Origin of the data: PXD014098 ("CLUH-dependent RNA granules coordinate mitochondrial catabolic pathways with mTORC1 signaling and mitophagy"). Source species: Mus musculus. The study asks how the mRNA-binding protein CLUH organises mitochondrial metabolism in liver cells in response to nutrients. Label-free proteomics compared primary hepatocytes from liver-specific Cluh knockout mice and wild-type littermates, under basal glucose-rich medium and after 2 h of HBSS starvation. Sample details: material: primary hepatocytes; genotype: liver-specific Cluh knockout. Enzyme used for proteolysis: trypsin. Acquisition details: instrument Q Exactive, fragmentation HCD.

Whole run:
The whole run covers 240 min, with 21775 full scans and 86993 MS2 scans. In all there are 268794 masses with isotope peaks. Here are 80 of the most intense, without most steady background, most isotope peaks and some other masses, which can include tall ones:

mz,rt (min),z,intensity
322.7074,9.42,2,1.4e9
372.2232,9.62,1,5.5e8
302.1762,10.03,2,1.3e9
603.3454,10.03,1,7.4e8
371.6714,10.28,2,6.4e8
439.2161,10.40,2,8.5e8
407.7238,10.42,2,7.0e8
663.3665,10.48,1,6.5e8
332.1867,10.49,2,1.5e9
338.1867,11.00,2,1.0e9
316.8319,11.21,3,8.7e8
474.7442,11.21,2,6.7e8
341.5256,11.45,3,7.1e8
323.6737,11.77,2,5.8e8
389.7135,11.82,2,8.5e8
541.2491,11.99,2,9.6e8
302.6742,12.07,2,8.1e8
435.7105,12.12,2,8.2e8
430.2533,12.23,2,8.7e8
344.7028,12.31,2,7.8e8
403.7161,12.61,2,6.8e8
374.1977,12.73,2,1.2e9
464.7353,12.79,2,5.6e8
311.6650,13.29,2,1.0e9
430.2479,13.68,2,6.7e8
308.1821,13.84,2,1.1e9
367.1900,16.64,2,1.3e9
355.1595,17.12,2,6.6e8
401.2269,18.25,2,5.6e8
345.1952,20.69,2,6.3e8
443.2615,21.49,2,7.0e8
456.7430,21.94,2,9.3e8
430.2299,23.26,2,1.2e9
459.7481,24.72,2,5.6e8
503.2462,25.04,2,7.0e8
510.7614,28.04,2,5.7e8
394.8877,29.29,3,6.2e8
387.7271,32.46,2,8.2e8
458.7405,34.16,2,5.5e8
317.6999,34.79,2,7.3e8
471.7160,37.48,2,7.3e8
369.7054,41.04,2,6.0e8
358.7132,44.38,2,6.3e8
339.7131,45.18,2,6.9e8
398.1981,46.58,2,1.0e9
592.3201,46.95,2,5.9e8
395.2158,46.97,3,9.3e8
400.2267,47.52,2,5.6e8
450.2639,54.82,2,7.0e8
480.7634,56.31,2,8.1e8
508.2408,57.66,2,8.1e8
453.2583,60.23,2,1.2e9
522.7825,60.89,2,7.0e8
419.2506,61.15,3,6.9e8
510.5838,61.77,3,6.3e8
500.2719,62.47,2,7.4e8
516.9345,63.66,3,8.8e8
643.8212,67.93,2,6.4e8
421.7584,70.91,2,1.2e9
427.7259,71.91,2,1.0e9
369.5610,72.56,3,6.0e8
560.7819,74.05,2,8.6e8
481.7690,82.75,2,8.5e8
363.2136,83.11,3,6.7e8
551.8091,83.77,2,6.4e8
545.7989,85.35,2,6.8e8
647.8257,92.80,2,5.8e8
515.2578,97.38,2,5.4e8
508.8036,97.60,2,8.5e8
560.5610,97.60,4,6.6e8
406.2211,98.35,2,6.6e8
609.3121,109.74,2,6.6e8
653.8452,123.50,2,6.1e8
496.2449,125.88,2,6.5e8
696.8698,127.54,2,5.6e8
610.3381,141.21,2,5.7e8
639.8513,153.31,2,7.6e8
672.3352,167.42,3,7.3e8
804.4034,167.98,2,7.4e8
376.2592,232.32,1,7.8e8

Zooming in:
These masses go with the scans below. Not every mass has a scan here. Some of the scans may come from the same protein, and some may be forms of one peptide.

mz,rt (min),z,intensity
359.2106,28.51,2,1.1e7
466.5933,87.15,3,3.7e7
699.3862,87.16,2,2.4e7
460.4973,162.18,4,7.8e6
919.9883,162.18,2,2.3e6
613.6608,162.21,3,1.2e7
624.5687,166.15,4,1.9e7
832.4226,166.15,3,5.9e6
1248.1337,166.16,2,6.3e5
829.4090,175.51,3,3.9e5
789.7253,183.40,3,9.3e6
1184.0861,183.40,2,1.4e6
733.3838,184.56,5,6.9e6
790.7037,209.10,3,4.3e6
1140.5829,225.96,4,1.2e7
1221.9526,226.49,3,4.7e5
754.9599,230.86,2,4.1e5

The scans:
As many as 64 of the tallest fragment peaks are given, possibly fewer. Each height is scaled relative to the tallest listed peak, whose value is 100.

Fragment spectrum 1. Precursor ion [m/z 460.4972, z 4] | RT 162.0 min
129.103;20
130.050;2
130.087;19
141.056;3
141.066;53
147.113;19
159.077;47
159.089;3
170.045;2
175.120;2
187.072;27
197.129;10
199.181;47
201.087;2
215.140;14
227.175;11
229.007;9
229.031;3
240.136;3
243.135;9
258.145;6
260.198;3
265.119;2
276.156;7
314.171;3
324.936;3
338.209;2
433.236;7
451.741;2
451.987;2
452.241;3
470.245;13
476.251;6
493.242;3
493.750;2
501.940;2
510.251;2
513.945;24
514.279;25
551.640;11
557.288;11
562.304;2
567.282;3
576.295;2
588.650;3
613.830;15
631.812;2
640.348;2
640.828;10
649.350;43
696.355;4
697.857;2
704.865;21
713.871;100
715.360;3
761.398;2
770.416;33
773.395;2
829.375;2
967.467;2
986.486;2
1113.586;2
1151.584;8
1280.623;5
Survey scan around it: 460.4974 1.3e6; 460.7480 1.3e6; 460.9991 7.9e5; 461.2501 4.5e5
Peptide candidates: {"GELLEAIKRDFGSFEK": "very high, 99%"}
From: Superoxide dismutase [Mn], mitochondrial (Sod2, P09671)
Fragment annotation:
147.113 y1
276.156 y2
567.282 y5
829.375 y7
493.242 y8++
557.288 y9++
613.830 y10++
649.350 y11++
433.236 y11+++
713.871 y12++
476.251 y12+++
770.416 y13++
513.945 y13+++
551.640 y14+++
187.072 b2
129.103 y1-H2O
130.087 y1-NH3
258.145 y2-H2O
967.467 y8-H2O
640.348 y11-H2O++
704.865 y12-H2O++
159.077 a2
199.181 int LL-CO
201.087 int EA
215.140 int EL-CO
227.175 int LL
243.135 int EL
314.171 int LEA
514.279 y13+++ isotope

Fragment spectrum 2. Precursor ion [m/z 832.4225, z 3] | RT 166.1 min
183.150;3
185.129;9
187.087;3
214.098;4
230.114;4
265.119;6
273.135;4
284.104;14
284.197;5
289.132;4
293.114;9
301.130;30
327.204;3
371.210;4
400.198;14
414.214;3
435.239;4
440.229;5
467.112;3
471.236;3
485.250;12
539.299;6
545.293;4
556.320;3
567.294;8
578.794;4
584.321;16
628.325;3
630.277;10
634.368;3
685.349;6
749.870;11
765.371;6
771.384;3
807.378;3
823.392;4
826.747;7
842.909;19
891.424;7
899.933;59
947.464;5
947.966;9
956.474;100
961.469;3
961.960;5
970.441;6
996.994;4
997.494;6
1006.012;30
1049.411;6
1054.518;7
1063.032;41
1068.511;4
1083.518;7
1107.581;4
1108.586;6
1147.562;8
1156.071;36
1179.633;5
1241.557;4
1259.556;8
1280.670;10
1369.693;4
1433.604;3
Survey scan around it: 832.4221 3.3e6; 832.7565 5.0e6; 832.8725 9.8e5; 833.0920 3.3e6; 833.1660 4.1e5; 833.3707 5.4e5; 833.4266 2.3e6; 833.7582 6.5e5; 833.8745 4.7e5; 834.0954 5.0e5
Peptide candidates: {"AIWNVINWENVTERYTAC[Carbamidomethyl]KK": "very high, 99%"}
From: Superoxide dismutase [Mn], mitochondrial (Sod2, P09671)
Fragment annotation:
435.239 y3
578.794 y9++
628.325 y10++
1369.693 y11
685.349 y11++
749.870 y12++
842.909 y13++
899.933 y14++
956.474 y15++
1006.012 y16++
1063.032 y17++
1156.071 y18++
185.129 b2
371.210 b3
485.250 b4
584.321 b5
891.424 y14-NH3++
947.464 y15-H2O++
947.966 y15-NH3++
997.494 y16-NH3++
1054.518 y17-NH3++
1147.562 y18-NH3++
567.294 b5-NH3
826.747 parent-NH3+++
265.119 int YT
273.135 int WN-CO
289.132 int C[Carbamidomethyl]K
301.130 int WN
327.204 int NVI
400.198 int WNV
414.214 int IWN

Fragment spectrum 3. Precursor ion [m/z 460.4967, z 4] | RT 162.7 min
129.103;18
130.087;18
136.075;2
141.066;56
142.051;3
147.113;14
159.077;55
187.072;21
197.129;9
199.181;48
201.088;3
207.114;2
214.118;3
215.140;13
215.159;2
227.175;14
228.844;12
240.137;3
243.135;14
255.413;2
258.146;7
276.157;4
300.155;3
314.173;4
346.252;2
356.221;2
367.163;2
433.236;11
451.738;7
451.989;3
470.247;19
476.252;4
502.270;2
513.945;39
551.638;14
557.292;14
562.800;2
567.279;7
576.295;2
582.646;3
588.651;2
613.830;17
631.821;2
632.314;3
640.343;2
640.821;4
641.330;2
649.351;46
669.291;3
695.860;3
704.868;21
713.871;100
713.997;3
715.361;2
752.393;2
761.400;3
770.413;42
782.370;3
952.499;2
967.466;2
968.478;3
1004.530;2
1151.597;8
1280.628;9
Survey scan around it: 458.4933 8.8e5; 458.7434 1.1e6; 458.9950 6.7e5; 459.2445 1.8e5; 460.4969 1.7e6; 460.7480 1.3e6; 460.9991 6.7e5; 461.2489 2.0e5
Same precursor as scan 1. Recurring here: scan 1's y10++, y11++, y11+++, y12++, y12+++, y13++, y13+++ and y14+++.
Peptide candidates: {"GELLEAIKRDFGSFEK": "very high, 99%"}
From: Superoxide dismutase [Mn], mitochondrial (Sod2, P09671)
Fragment annotation:
147.113 y1
276.157 y2
567.279 y5
557.292 y9++
613.830 y10++
649.351 y11++
433.236 y11+++
713.871 y12++
476.252 y12+++
770.413 y13++
513.945 y13+++
551.638 y14+++
187.072 b2
300.155 b3
129.103 y1-H2O
130.087 y1-NH3
258.146 y2-H2O
967.466 y8-H2O
640.343 y11-H2O++
704.868 y12-H2O++
159.077 a2
199.181 int LL-CO
201.088 int EA
215.140 int EL-CO
227.175 int LL
243.135 int EL
314.173 int LEA
356.221 int ELL

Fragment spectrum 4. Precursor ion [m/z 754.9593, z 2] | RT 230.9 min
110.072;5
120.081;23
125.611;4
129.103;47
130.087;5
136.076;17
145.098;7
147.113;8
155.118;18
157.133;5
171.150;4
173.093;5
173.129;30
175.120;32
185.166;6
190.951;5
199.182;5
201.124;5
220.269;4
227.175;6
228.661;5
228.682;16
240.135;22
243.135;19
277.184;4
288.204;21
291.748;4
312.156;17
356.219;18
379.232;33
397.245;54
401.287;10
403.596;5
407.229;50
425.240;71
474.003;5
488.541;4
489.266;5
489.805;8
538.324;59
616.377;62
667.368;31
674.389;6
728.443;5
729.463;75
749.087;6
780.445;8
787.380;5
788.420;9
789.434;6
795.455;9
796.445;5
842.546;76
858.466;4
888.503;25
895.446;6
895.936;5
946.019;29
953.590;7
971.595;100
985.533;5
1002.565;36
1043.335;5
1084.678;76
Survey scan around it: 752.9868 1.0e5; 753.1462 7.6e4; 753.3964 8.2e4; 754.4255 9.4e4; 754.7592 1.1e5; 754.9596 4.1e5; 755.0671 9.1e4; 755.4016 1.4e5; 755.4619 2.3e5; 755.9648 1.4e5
Peptide candidates: unidentified

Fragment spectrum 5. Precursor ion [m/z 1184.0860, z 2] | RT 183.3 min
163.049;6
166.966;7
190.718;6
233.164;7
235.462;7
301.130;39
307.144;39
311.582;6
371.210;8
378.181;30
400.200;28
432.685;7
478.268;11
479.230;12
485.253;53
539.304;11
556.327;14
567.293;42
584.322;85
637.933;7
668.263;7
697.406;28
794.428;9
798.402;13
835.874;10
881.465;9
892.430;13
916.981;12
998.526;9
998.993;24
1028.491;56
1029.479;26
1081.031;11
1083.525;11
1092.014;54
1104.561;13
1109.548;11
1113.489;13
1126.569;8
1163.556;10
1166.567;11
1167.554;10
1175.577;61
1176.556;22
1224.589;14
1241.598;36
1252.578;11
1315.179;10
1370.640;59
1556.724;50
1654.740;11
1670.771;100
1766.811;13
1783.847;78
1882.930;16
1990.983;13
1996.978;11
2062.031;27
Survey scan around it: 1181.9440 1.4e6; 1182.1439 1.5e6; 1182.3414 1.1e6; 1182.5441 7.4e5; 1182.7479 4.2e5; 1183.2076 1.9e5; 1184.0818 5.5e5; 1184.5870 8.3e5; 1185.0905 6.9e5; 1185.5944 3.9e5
Compared with scan 2, this peptide measures about 128.09 Da lighter. The peaks in common include scan 2's b3, b4 and b5. Moved by the same mass, divided by the ion's charge: scan 2's y3 to 307.144 (y2 here), y11 to 1241.598 (y10 here), y14++ to 835.874 (y13++ here), y15++ to 892.430 (y14++ here), y17++ to 998.993 (y16++ here).
Peptide candidates: {"AIWNVINWENVTERYTAC[Carbamidomethyl]K": "very high, 99%"}
From: Superoxide dismutase [Mn], mitochondrial (Sod2, P09671)
Fragment annotation:
307.144 y2
378.181 y3
479.230 y4
798.402 y6
1028.491 y8
1241.598 y10
1370.640 y11
1556.724 y12
1670.771 y13
835.874 y13++
1783.847 y14
892.430 y14++
1882.930 y15
1996.978 y16
998.993 y16++
1092.014 y17++
371.210 b3
485.253 b4
584.322 b5
697.406 b6
1126.569 b9
1224.589 y10-NH3
1766.811 y14-NH3
1083.525 y17-NH3++
567.293 b5-NH3
794.428 b7-NH3
1109.548 b9-NH3
556.327 a5
1175.577 parent-NH3++
301.130 int WN
400.200 int WNV

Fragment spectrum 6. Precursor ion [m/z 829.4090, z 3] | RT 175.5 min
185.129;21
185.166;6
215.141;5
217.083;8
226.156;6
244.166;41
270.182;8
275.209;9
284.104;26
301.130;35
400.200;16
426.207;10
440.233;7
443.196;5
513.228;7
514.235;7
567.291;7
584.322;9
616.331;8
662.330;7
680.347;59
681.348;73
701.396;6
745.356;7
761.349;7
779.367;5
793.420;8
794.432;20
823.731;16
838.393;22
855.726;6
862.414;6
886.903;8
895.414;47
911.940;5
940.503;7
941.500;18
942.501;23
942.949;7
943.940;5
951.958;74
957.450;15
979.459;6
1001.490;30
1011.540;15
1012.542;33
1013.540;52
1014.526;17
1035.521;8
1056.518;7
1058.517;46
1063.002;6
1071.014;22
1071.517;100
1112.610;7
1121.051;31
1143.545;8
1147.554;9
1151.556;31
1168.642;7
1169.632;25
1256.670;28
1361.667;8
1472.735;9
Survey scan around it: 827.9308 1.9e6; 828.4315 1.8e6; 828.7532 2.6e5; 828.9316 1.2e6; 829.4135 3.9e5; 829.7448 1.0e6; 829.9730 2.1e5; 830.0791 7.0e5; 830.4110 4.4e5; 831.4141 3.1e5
Against scan 2, the neutral mass is about 9.04 Da lighter. Recurring here: scan 2's b2 and b5. Moved by the same mass, divided by the ion's charge: that scan's y3 to 426.207, y12++ to 745.356, y13++ to 838.393, y14++ to 895.414, y15++ to 951.958.
Peptide candidates: {"AIWNVINWENVTERYTAC[Trioxidation]KK": "high, 90%"}
From: Superoxide dismutase [Mn], mitochondrial (Sod2, P09671)
Fragment annotation:
275.209 y2
426.207 y3
761.349 y6
1147.554 y9
745.356 y12++
838.393 y13++
895.414 y14++
951.958 y15++
1001.490 y16++
1058.517 y17++
1151.556 y18++
185.129 b2
584.322 b5
886.903 y14-NH3++
942.949 y15-H2O++
567.291 b5-NH3
794.432 b7-NH3
823.731 parent-NH3+++
400.200 int WNV

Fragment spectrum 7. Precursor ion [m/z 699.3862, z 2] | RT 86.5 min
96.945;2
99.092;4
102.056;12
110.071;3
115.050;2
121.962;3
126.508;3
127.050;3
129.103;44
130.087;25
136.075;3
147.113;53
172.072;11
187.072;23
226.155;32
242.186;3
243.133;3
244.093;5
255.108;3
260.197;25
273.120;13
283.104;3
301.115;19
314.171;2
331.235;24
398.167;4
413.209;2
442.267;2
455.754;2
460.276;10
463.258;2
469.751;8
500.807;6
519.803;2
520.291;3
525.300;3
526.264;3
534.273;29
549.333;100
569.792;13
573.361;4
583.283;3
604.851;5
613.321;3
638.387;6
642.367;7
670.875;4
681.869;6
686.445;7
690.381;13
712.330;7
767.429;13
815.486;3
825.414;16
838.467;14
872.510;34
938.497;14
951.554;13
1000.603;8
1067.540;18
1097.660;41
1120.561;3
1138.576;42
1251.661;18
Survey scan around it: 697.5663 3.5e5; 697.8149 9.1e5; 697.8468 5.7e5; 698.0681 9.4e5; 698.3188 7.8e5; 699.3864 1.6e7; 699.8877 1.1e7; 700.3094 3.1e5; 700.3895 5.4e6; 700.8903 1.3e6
Peptide candidates: {"GGGEPKGELLEAIK": "very high, 99%"}
From: Superoxide dismutase [Mn], mitochondrial (Sod2, P09671)
Fragment annotation:
147.113 y1
260.197 y2
331.235 y3
460.276 y4
573.361 y5
686.445 y6
815.486 y7
872.510 y8
1000.603 y9
500.807 y9++
1097.660 y10
549.333 y10++
642.367 y12++
670.875 y13++
115.050 b2
172.072 b3
301.115 b4
398.167 b5
526.264 b6
583.283 b7
712.330 b8
825.414 b9
413.209 b9++
938.497 b10
469.751 b10++
1067.540 b11
534.273 b11++
1138.576 b12
569.792 b12++
1251.661 b13
129.103 y1-H2O
130.087 y1-NH3
242.186 y2-H2O
442.267 y4-H2O
604.851 y11-H2O++
283.104 b4-H2O
1120.561 b12-H2O
273.120 a4
690.381 parent-H2O++
187.072 int GE
226.155 int PK
243.133 int EL
244.093 int GGE
314.171 int LEA
638.387 int PKGELL
102.056 E immonium

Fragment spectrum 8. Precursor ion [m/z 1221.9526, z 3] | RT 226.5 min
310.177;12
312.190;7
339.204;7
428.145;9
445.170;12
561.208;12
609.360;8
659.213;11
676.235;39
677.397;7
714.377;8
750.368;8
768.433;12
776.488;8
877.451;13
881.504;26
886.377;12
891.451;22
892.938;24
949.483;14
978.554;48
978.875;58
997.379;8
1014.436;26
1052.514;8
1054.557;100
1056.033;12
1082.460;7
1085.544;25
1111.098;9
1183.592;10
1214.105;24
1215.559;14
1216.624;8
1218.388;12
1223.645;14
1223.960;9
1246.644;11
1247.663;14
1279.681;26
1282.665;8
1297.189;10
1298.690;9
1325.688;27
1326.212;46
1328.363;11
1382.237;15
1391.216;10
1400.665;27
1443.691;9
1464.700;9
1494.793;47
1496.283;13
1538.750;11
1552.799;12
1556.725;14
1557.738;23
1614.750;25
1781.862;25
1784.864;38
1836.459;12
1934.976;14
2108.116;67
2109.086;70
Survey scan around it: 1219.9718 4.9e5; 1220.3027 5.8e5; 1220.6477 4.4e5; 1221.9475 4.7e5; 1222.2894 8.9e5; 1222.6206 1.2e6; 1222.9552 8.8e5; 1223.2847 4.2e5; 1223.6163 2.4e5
Peptide candidates: {"AC[Carbamidomethyl]SNQDPLQGTTGLIPLLGIDVWEHAYYLQYK": "high, 90%"}
From: Superoxide dismutase [Mn], mitochondrial (Sod2, P09671)
Fragment annotation:
310.177 y2
714.377 y5
877.451 y6
1085.544 y8
1400.665 y10
750.368 y11++
1614.750 y12
1784.864 y14
892.938 y14++
949.483 y15++
2108.116 y17
1054.557 y17++
1111.098 y18++
1246.644 y21++
1297.189 y22++
1325.688 y23++
1494.793 y26++
561.208 b5
676.235 b6
886.377 b8
1014.436 b9
1556.725 b15
659.213 b6-NH3
1538.750 b15-H2O
339.204 int PLQ
445.170 int SNQD
609.360 int PLLGID
1557.738 b15 isotope

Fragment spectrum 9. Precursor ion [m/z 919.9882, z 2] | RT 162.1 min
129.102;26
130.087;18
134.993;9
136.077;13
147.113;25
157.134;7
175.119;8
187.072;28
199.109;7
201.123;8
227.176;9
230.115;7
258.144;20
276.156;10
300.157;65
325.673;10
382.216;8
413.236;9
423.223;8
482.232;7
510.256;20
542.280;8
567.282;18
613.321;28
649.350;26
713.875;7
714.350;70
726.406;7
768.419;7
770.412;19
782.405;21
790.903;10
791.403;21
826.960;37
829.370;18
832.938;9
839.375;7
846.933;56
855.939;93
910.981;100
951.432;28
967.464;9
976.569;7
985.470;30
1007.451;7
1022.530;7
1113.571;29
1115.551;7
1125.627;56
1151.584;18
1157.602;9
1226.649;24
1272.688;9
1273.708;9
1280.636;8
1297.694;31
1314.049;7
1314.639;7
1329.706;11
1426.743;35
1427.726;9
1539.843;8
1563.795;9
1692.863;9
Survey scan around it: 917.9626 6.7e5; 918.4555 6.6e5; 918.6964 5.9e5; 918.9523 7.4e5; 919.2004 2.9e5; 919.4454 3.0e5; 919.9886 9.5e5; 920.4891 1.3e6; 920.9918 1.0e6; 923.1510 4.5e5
Same neutral mass as scan 1, in a different charge state and at about the same time. Recurring here: that scan's b2, y1, y2, y5, y7, y11++, y12++ and y13++.
Peptide candidates: {"GELLEAIKRDFGSFEK": "very high, 99%"}
From: Superoxide dismutase [Mn], mitochondrial (Sod2, P09671)
Fragment annotation:
147.113 y1
276.156 y2
423.223 y3
510.256 y4
567.282 y5
714.350 y6
829.370 y7
985.470 y8
1113.571 y9
1226.649 y10
1297.694 y11
649.350 y11++
1426.743 y12
713.875 y12++
1539.843 y13
770.412 y13++
826.960 y14++
187.072 b2
300.157 b3
413.236 b4
542.280 b5
613.321 b6
726.406 b7
1125.627 b10
1272.688 b11
1329.706 b12
1563.795 b14
782.405 b14++
1692.863 b15
846.933 b15++
129.102 y1-H2O
130.087 y1-NH3
258.144 y2-H2O
967.464 y8-H2O
910.981 parent-H2O++
227.176 int LL

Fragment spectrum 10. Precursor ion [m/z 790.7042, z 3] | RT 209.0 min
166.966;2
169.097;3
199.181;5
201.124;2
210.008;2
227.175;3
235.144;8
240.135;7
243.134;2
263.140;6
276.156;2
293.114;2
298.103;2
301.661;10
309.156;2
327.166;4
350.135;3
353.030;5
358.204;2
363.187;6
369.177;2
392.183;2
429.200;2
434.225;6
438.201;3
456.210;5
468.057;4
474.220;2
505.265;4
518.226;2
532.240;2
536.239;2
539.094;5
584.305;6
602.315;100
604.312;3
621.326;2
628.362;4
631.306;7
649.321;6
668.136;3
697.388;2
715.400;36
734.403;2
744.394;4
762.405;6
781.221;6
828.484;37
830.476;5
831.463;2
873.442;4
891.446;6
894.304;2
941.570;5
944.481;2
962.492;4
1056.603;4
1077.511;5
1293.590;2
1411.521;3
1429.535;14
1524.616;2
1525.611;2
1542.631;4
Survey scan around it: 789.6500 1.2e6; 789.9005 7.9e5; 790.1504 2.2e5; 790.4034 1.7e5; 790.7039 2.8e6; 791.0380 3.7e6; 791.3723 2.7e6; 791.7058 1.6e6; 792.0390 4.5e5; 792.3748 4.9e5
Peptide candidates: no confident match

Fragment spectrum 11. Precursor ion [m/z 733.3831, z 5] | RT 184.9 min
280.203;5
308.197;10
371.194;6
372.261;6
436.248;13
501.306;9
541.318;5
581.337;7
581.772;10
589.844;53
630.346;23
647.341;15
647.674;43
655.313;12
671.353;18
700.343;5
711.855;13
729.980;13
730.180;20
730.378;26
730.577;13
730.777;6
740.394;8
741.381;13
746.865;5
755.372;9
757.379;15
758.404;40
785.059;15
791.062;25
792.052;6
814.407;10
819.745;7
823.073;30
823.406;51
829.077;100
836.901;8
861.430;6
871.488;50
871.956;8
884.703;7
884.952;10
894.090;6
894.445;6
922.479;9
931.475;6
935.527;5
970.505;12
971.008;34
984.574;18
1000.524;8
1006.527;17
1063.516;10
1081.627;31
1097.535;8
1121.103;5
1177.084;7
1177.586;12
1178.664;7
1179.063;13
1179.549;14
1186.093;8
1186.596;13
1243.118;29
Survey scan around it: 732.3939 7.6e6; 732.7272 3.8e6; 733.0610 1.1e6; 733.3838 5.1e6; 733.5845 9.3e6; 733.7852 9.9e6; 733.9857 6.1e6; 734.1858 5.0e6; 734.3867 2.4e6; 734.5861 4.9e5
Peptide candidates: no reliable match

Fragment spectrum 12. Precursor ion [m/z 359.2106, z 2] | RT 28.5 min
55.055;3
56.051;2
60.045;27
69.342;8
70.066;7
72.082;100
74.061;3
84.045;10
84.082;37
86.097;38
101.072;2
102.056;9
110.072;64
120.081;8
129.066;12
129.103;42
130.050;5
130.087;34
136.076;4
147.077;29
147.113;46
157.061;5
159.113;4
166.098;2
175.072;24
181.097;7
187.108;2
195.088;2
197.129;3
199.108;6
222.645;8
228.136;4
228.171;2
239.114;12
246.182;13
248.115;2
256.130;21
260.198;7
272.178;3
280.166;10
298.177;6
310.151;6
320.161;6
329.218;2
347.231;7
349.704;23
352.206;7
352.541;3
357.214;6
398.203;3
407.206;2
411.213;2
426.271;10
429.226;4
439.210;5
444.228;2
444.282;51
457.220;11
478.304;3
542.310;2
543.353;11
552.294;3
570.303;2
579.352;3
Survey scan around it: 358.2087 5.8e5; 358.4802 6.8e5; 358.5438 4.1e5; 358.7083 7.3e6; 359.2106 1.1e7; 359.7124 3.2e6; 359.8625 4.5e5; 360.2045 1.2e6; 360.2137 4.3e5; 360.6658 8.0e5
Peptide candidates: {"SSSPVLK": "moderate, 70%", "anything else": "very low, 30%"}
From: DENN domain-containing protein 3 (Dennd3, A2RT67), if the peptide is right
Fragment annotation:
147.113 y1
260.198 y2
543.353 y5
272.178 y5++
175.072 b2
129.103 y1-H2O
130.087 y1-NH3
157.061 b2-H2O
60.045 a1
147.077 a2
197.129 int PV
70.066 P immonium
72.082 V immonium
84.082 K-NH3 immonium
86.097 L/I immonium

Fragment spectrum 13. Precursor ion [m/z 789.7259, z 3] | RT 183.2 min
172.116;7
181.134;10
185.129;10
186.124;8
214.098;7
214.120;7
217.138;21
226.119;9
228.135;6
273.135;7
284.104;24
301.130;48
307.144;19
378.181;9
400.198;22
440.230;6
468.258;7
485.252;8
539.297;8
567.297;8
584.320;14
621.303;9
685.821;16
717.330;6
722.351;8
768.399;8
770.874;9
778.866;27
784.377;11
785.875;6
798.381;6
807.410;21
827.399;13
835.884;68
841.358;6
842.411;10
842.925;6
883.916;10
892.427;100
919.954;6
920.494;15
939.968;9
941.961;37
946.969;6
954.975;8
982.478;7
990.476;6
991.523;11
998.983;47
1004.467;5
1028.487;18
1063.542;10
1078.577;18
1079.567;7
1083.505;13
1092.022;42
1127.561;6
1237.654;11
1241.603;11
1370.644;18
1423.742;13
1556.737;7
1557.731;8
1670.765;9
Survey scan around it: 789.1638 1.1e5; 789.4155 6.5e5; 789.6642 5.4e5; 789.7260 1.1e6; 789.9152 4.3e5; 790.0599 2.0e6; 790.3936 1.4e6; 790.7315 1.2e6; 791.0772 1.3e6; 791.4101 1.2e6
The same neutral mass as scan 5, at another charge and at about the same time. The peaks in common include that scan's y8, y10, y11, y13, y13++, y14++, y16++ and y17++.
Peptide candidates: {"AIWNVINWENVTERYTAC[Carbamidomethyl]K": "very high, 99%"}
From: Superoxide dismutase [Mn], mitochondrial (Sod2, P09671)
Fragment annotation:
307.144 y2
378.181 y3
1028.487 y8
1127.561 y9
1241.603 y10
621.303 y10++
1370.644 y11
685.821 y11++
778.866 y12++
1670.765 y13
835.884 y13++
892.427 y14++
941.961 y15++
998.983 y16++
1092.022 y17++
185.129 b2
485.252 b4
584.320 b5
883.916 y14-NH3++
990.476 y16-NH3++
1083.505 y17-NH3++
567.297 b5-NH3
186.124 int NV-CO
214.120 int NV
228.135 int IN
273.135 int WN-CO
301.130 int WN
400.198 int WNV

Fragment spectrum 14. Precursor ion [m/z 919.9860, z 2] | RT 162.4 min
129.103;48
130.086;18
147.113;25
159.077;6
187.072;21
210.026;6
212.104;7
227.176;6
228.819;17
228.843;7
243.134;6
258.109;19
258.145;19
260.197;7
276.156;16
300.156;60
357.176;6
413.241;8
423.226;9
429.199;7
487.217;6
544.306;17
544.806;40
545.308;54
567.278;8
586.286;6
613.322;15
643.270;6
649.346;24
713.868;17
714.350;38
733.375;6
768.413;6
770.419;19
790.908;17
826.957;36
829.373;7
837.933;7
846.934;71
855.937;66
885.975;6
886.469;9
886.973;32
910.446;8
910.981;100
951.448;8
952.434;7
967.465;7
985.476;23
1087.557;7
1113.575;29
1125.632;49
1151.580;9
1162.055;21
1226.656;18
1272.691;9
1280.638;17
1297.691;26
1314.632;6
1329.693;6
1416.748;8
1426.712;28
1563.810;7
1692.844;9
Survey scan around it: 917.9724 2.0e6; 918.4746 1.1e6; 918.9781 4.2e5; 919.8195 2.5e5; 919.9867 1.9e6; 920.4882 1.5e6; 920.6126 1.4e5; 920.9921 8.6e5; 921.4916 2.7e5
Same neutral mass as scan 3, in a different charge state and at about the same time. Shared peaks include that scan's b2, b3, y1, y2, y5, y11++, y12++ and y13++.
Peptide candidates: {"GELLEAIKRDFGSFEK": "very high, 99%"}
From: Superoxide dismutase [Mn], mitochondrial (Sod2, P09671)
Fragment annotation:
147.113 y1
276.156 y2
423.226 y3
567.278 y5
714.350 y6
829.373 y7
985.476 y8
1113.575 y9
1226.656 y10
1297.691 y11
649.346 y11++
1426.712 y12
713.868 y12++
770.419 y13++
826.957 y14++
187.072 b2
300.156 b3
413.241 b4
613.322 b6
1125.632 b10
1272.691 b11
1416.748 b13
1563.810 b14
1692.844 b15
846.934 b15++
129.103 y1-H2O
130.086 y1-NH3
258.145 y2-H2O
967.465 y8-H2O
837.933 b15-H2O++
159.077 a2
910.981 parent-H2O++
227.176 int LL
243.134 int EL

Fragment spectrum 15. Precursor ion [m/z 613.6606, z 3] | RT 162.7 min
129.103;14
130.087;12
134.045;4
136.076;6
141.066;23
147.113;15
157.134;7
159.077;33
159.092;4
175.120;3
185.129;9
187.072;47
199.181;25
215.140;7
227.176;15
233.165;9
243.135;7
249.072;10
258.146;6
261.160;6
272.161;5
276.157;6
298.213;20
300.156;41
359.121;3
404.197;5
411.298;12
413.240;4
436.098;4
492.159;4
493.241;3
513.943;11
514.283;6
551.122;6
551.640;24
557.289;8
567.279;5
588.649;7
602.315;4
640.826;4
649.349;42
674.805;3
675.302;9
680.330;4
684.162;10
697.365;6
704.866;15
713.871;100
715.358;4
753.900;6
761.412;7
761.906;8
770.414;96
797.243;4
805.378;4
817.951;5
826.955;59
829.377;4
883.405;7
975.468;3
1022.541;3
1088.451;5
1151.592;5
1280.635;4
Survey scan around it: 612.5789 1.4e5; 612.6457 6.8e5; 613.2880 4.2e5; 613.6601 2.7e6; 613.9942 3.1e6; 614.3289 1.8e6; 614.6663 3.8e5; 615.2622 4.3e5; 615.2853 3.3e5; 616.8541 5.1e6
Same neutral mass as scan 1, in a different charge state. Shared peaks include that scan's y7, y8++, y9++, y11++, y12++, y13++, y13+++ and y14+++.
Peptide candidates: {"GELLEAIKRDFGSFEK": "very high, 99%"}
From: Superoxide dismutase [Mn], mitochondrial (Sod2, P09671)
Fragment annotation:
147.113 y1
276.157 y2
567.279 y5
829.377 y7
493.241 y8++
557.289 y9++
649.349 y11++
713.871 y12++
770.414 y13++
513.943 y13+++
826.955 y14++
551.640 y14+++
187.072 b2
300.156 b3
413.240 b4
129.103 y1-H2O
130.087 y1-NH3
258.146 y2-H2O
704.866 y12-H2O++
761.412 y13-H2O++
761.906 y13-NH3++
817.951 y14-H2O++
159.077 a2
272.161 a3
157.134 int AI-CO
185.129 int AI
199.181 int LL-CO
215.140 int EL-CO
227.176 int LL
243.135 int EL

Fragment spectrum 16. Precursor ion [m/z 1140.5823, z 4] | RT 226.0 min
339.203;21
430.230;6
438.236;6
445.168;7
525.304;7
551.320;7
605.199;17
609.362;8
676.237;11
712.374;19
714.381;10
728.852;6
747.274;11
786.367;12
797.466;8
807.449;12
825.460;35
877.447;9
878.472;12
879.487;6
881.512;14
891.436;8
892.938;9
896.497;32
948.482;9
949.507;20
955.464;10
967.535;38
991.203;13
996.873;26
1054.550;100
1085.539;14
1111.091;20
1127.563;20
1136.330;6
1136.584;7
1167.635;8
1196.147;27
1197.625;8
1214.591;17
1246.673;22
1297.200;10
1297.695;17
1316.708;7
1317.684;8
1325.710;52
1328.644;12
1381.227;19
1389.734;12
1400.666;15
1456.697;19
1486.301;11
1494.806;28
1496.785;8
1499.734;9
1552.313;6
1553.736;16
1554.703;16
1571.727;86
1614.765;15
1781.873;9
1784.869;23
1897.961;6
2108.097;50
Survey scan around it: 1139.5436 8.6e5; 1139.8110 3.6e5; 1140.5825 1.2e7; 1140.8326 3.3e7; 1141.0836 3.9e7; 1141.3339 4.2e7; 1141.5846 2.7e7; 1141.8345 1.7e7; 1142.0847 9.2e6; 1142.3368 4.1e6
Relative to scan 8, the neutral mass is about 895.46 Da heavier. The peaks in common include that scan's y14, y14++, y17, y17++, y18++, y22++, y23++ and y26++. Moved by the same mass: scan 8's b5 to 1456.697 (b13 here), b6 to 1571.727 (b14 here), b8 to 1781.873 (b16 here).
Peptide candidates: {"EQGRLQIAAC[Carbamidomethyl]SNQDPLQGTTGLIPLLGIDVWEHAYYLQYK": "very high, 99%"}
From: Superoxide dismutase [Mn], mitochondrial (Sod2, P09671)
Fragment annotation:
438.236 y3
551.320 y4
714.381 y5
877.447 y6
948.482 y7
1085.539 y8
1400.666 y10
1499.734 y11
1614.765 y12
1784.869 y14
892.938 y14++
1897.961 y15
2108.097 y17
1054.550 y17++
1111.091 y18++
1167.635 y19++
1196.147 y20++
1246.673 y21++
1297.200 y22++
1325.710 y23++
1389.734 y24++
1494.806 y26++
996.873 y26+++
1552.313 y27++
712.374 b6
825.460 b7
896.497 b8
967.535 b9
1127.563 b10
1214.591 b11
1328.644 b12
1456.697 b13
728.852 b13++
1571.727 b14
786.367 b14++
1781.873 b16
891.436 b16++
955.464 b17++
1316.708 y23-H2O++
1381.227 y24-NH3++
1486.301 y26-NH3++
807.449 b7-H2O
1554.703 b14-NH3
797.466 a7
1136.330 parent-NH3++++
339.203 int PLQ
445.168 int SNQD
609.362 int PLLGID
1136.584 parent-NH3++++ isotope
1297.695 y22++ isotope

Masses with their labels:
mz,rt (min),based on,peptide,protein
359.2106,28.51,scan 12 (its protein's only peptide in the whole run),SSSPVLK (uncertain),"Dennd3, if the peptide is right (rests on one peptide)"
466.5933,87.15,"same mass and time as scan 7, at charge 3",GGGEPKGELLEAIK,Sod2
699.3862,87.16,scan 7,GGGEPKGELLEAIK,Sod2
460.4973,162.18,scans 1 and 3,GELLEAIKRDFGSFEK,Sod2
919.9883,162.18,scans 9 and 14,GELLEAIKRDFGSFEK,Sod2
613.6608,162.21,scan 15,GELLEAIKRDFGSFEK,Sod2
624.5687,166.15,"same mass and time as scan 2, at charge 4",AIWNVINWENVTERYTAC[Carbamidomethyl]KK,Sod2
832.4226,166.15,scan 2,AIWNVINWENVTERYTAC[Carbamidomethyl]KK,Sod2
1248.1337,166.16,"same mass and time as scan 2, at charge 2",AIWNVINWENVTERYTAC[Carbamidomethyl]KK,Sod2
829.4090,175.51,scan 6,AIWNVINWENVTERYTAC[Trioxidation]KK,Sod2
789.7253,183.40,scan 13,AIWNVINWENVTERYTAC[Carbamidomethyl]K,Sod2
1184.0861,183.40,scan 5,AIWNVINWENVTERYTAC[Carbamidomethyl]K,Sod2
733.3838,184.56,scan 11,no label,-
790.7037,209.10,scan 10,no label,-
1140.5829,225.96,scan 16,EQGRLQIAAC[Carbamidomethyl]SNQDPLQGTTGLIPLLGIDVWEHAYYLQYK,Sod2
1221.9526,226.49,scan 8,AC[Carbamidomethyl]SNQDPLQGTTGLIPLLGIDVWEHAYYLQYK,Sod2
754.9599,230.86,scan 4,no label,-

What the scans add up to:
- Scans 1, 2, 3, 5, 6, 7, 8, 9, 13, 14, 15 and 16: 6 peptides of Superoxide dismutase [Mn], mitochondrial (Sod2, P09671). These scans cover residues 109-130, 155-194 and 203-222 of its 222 residues.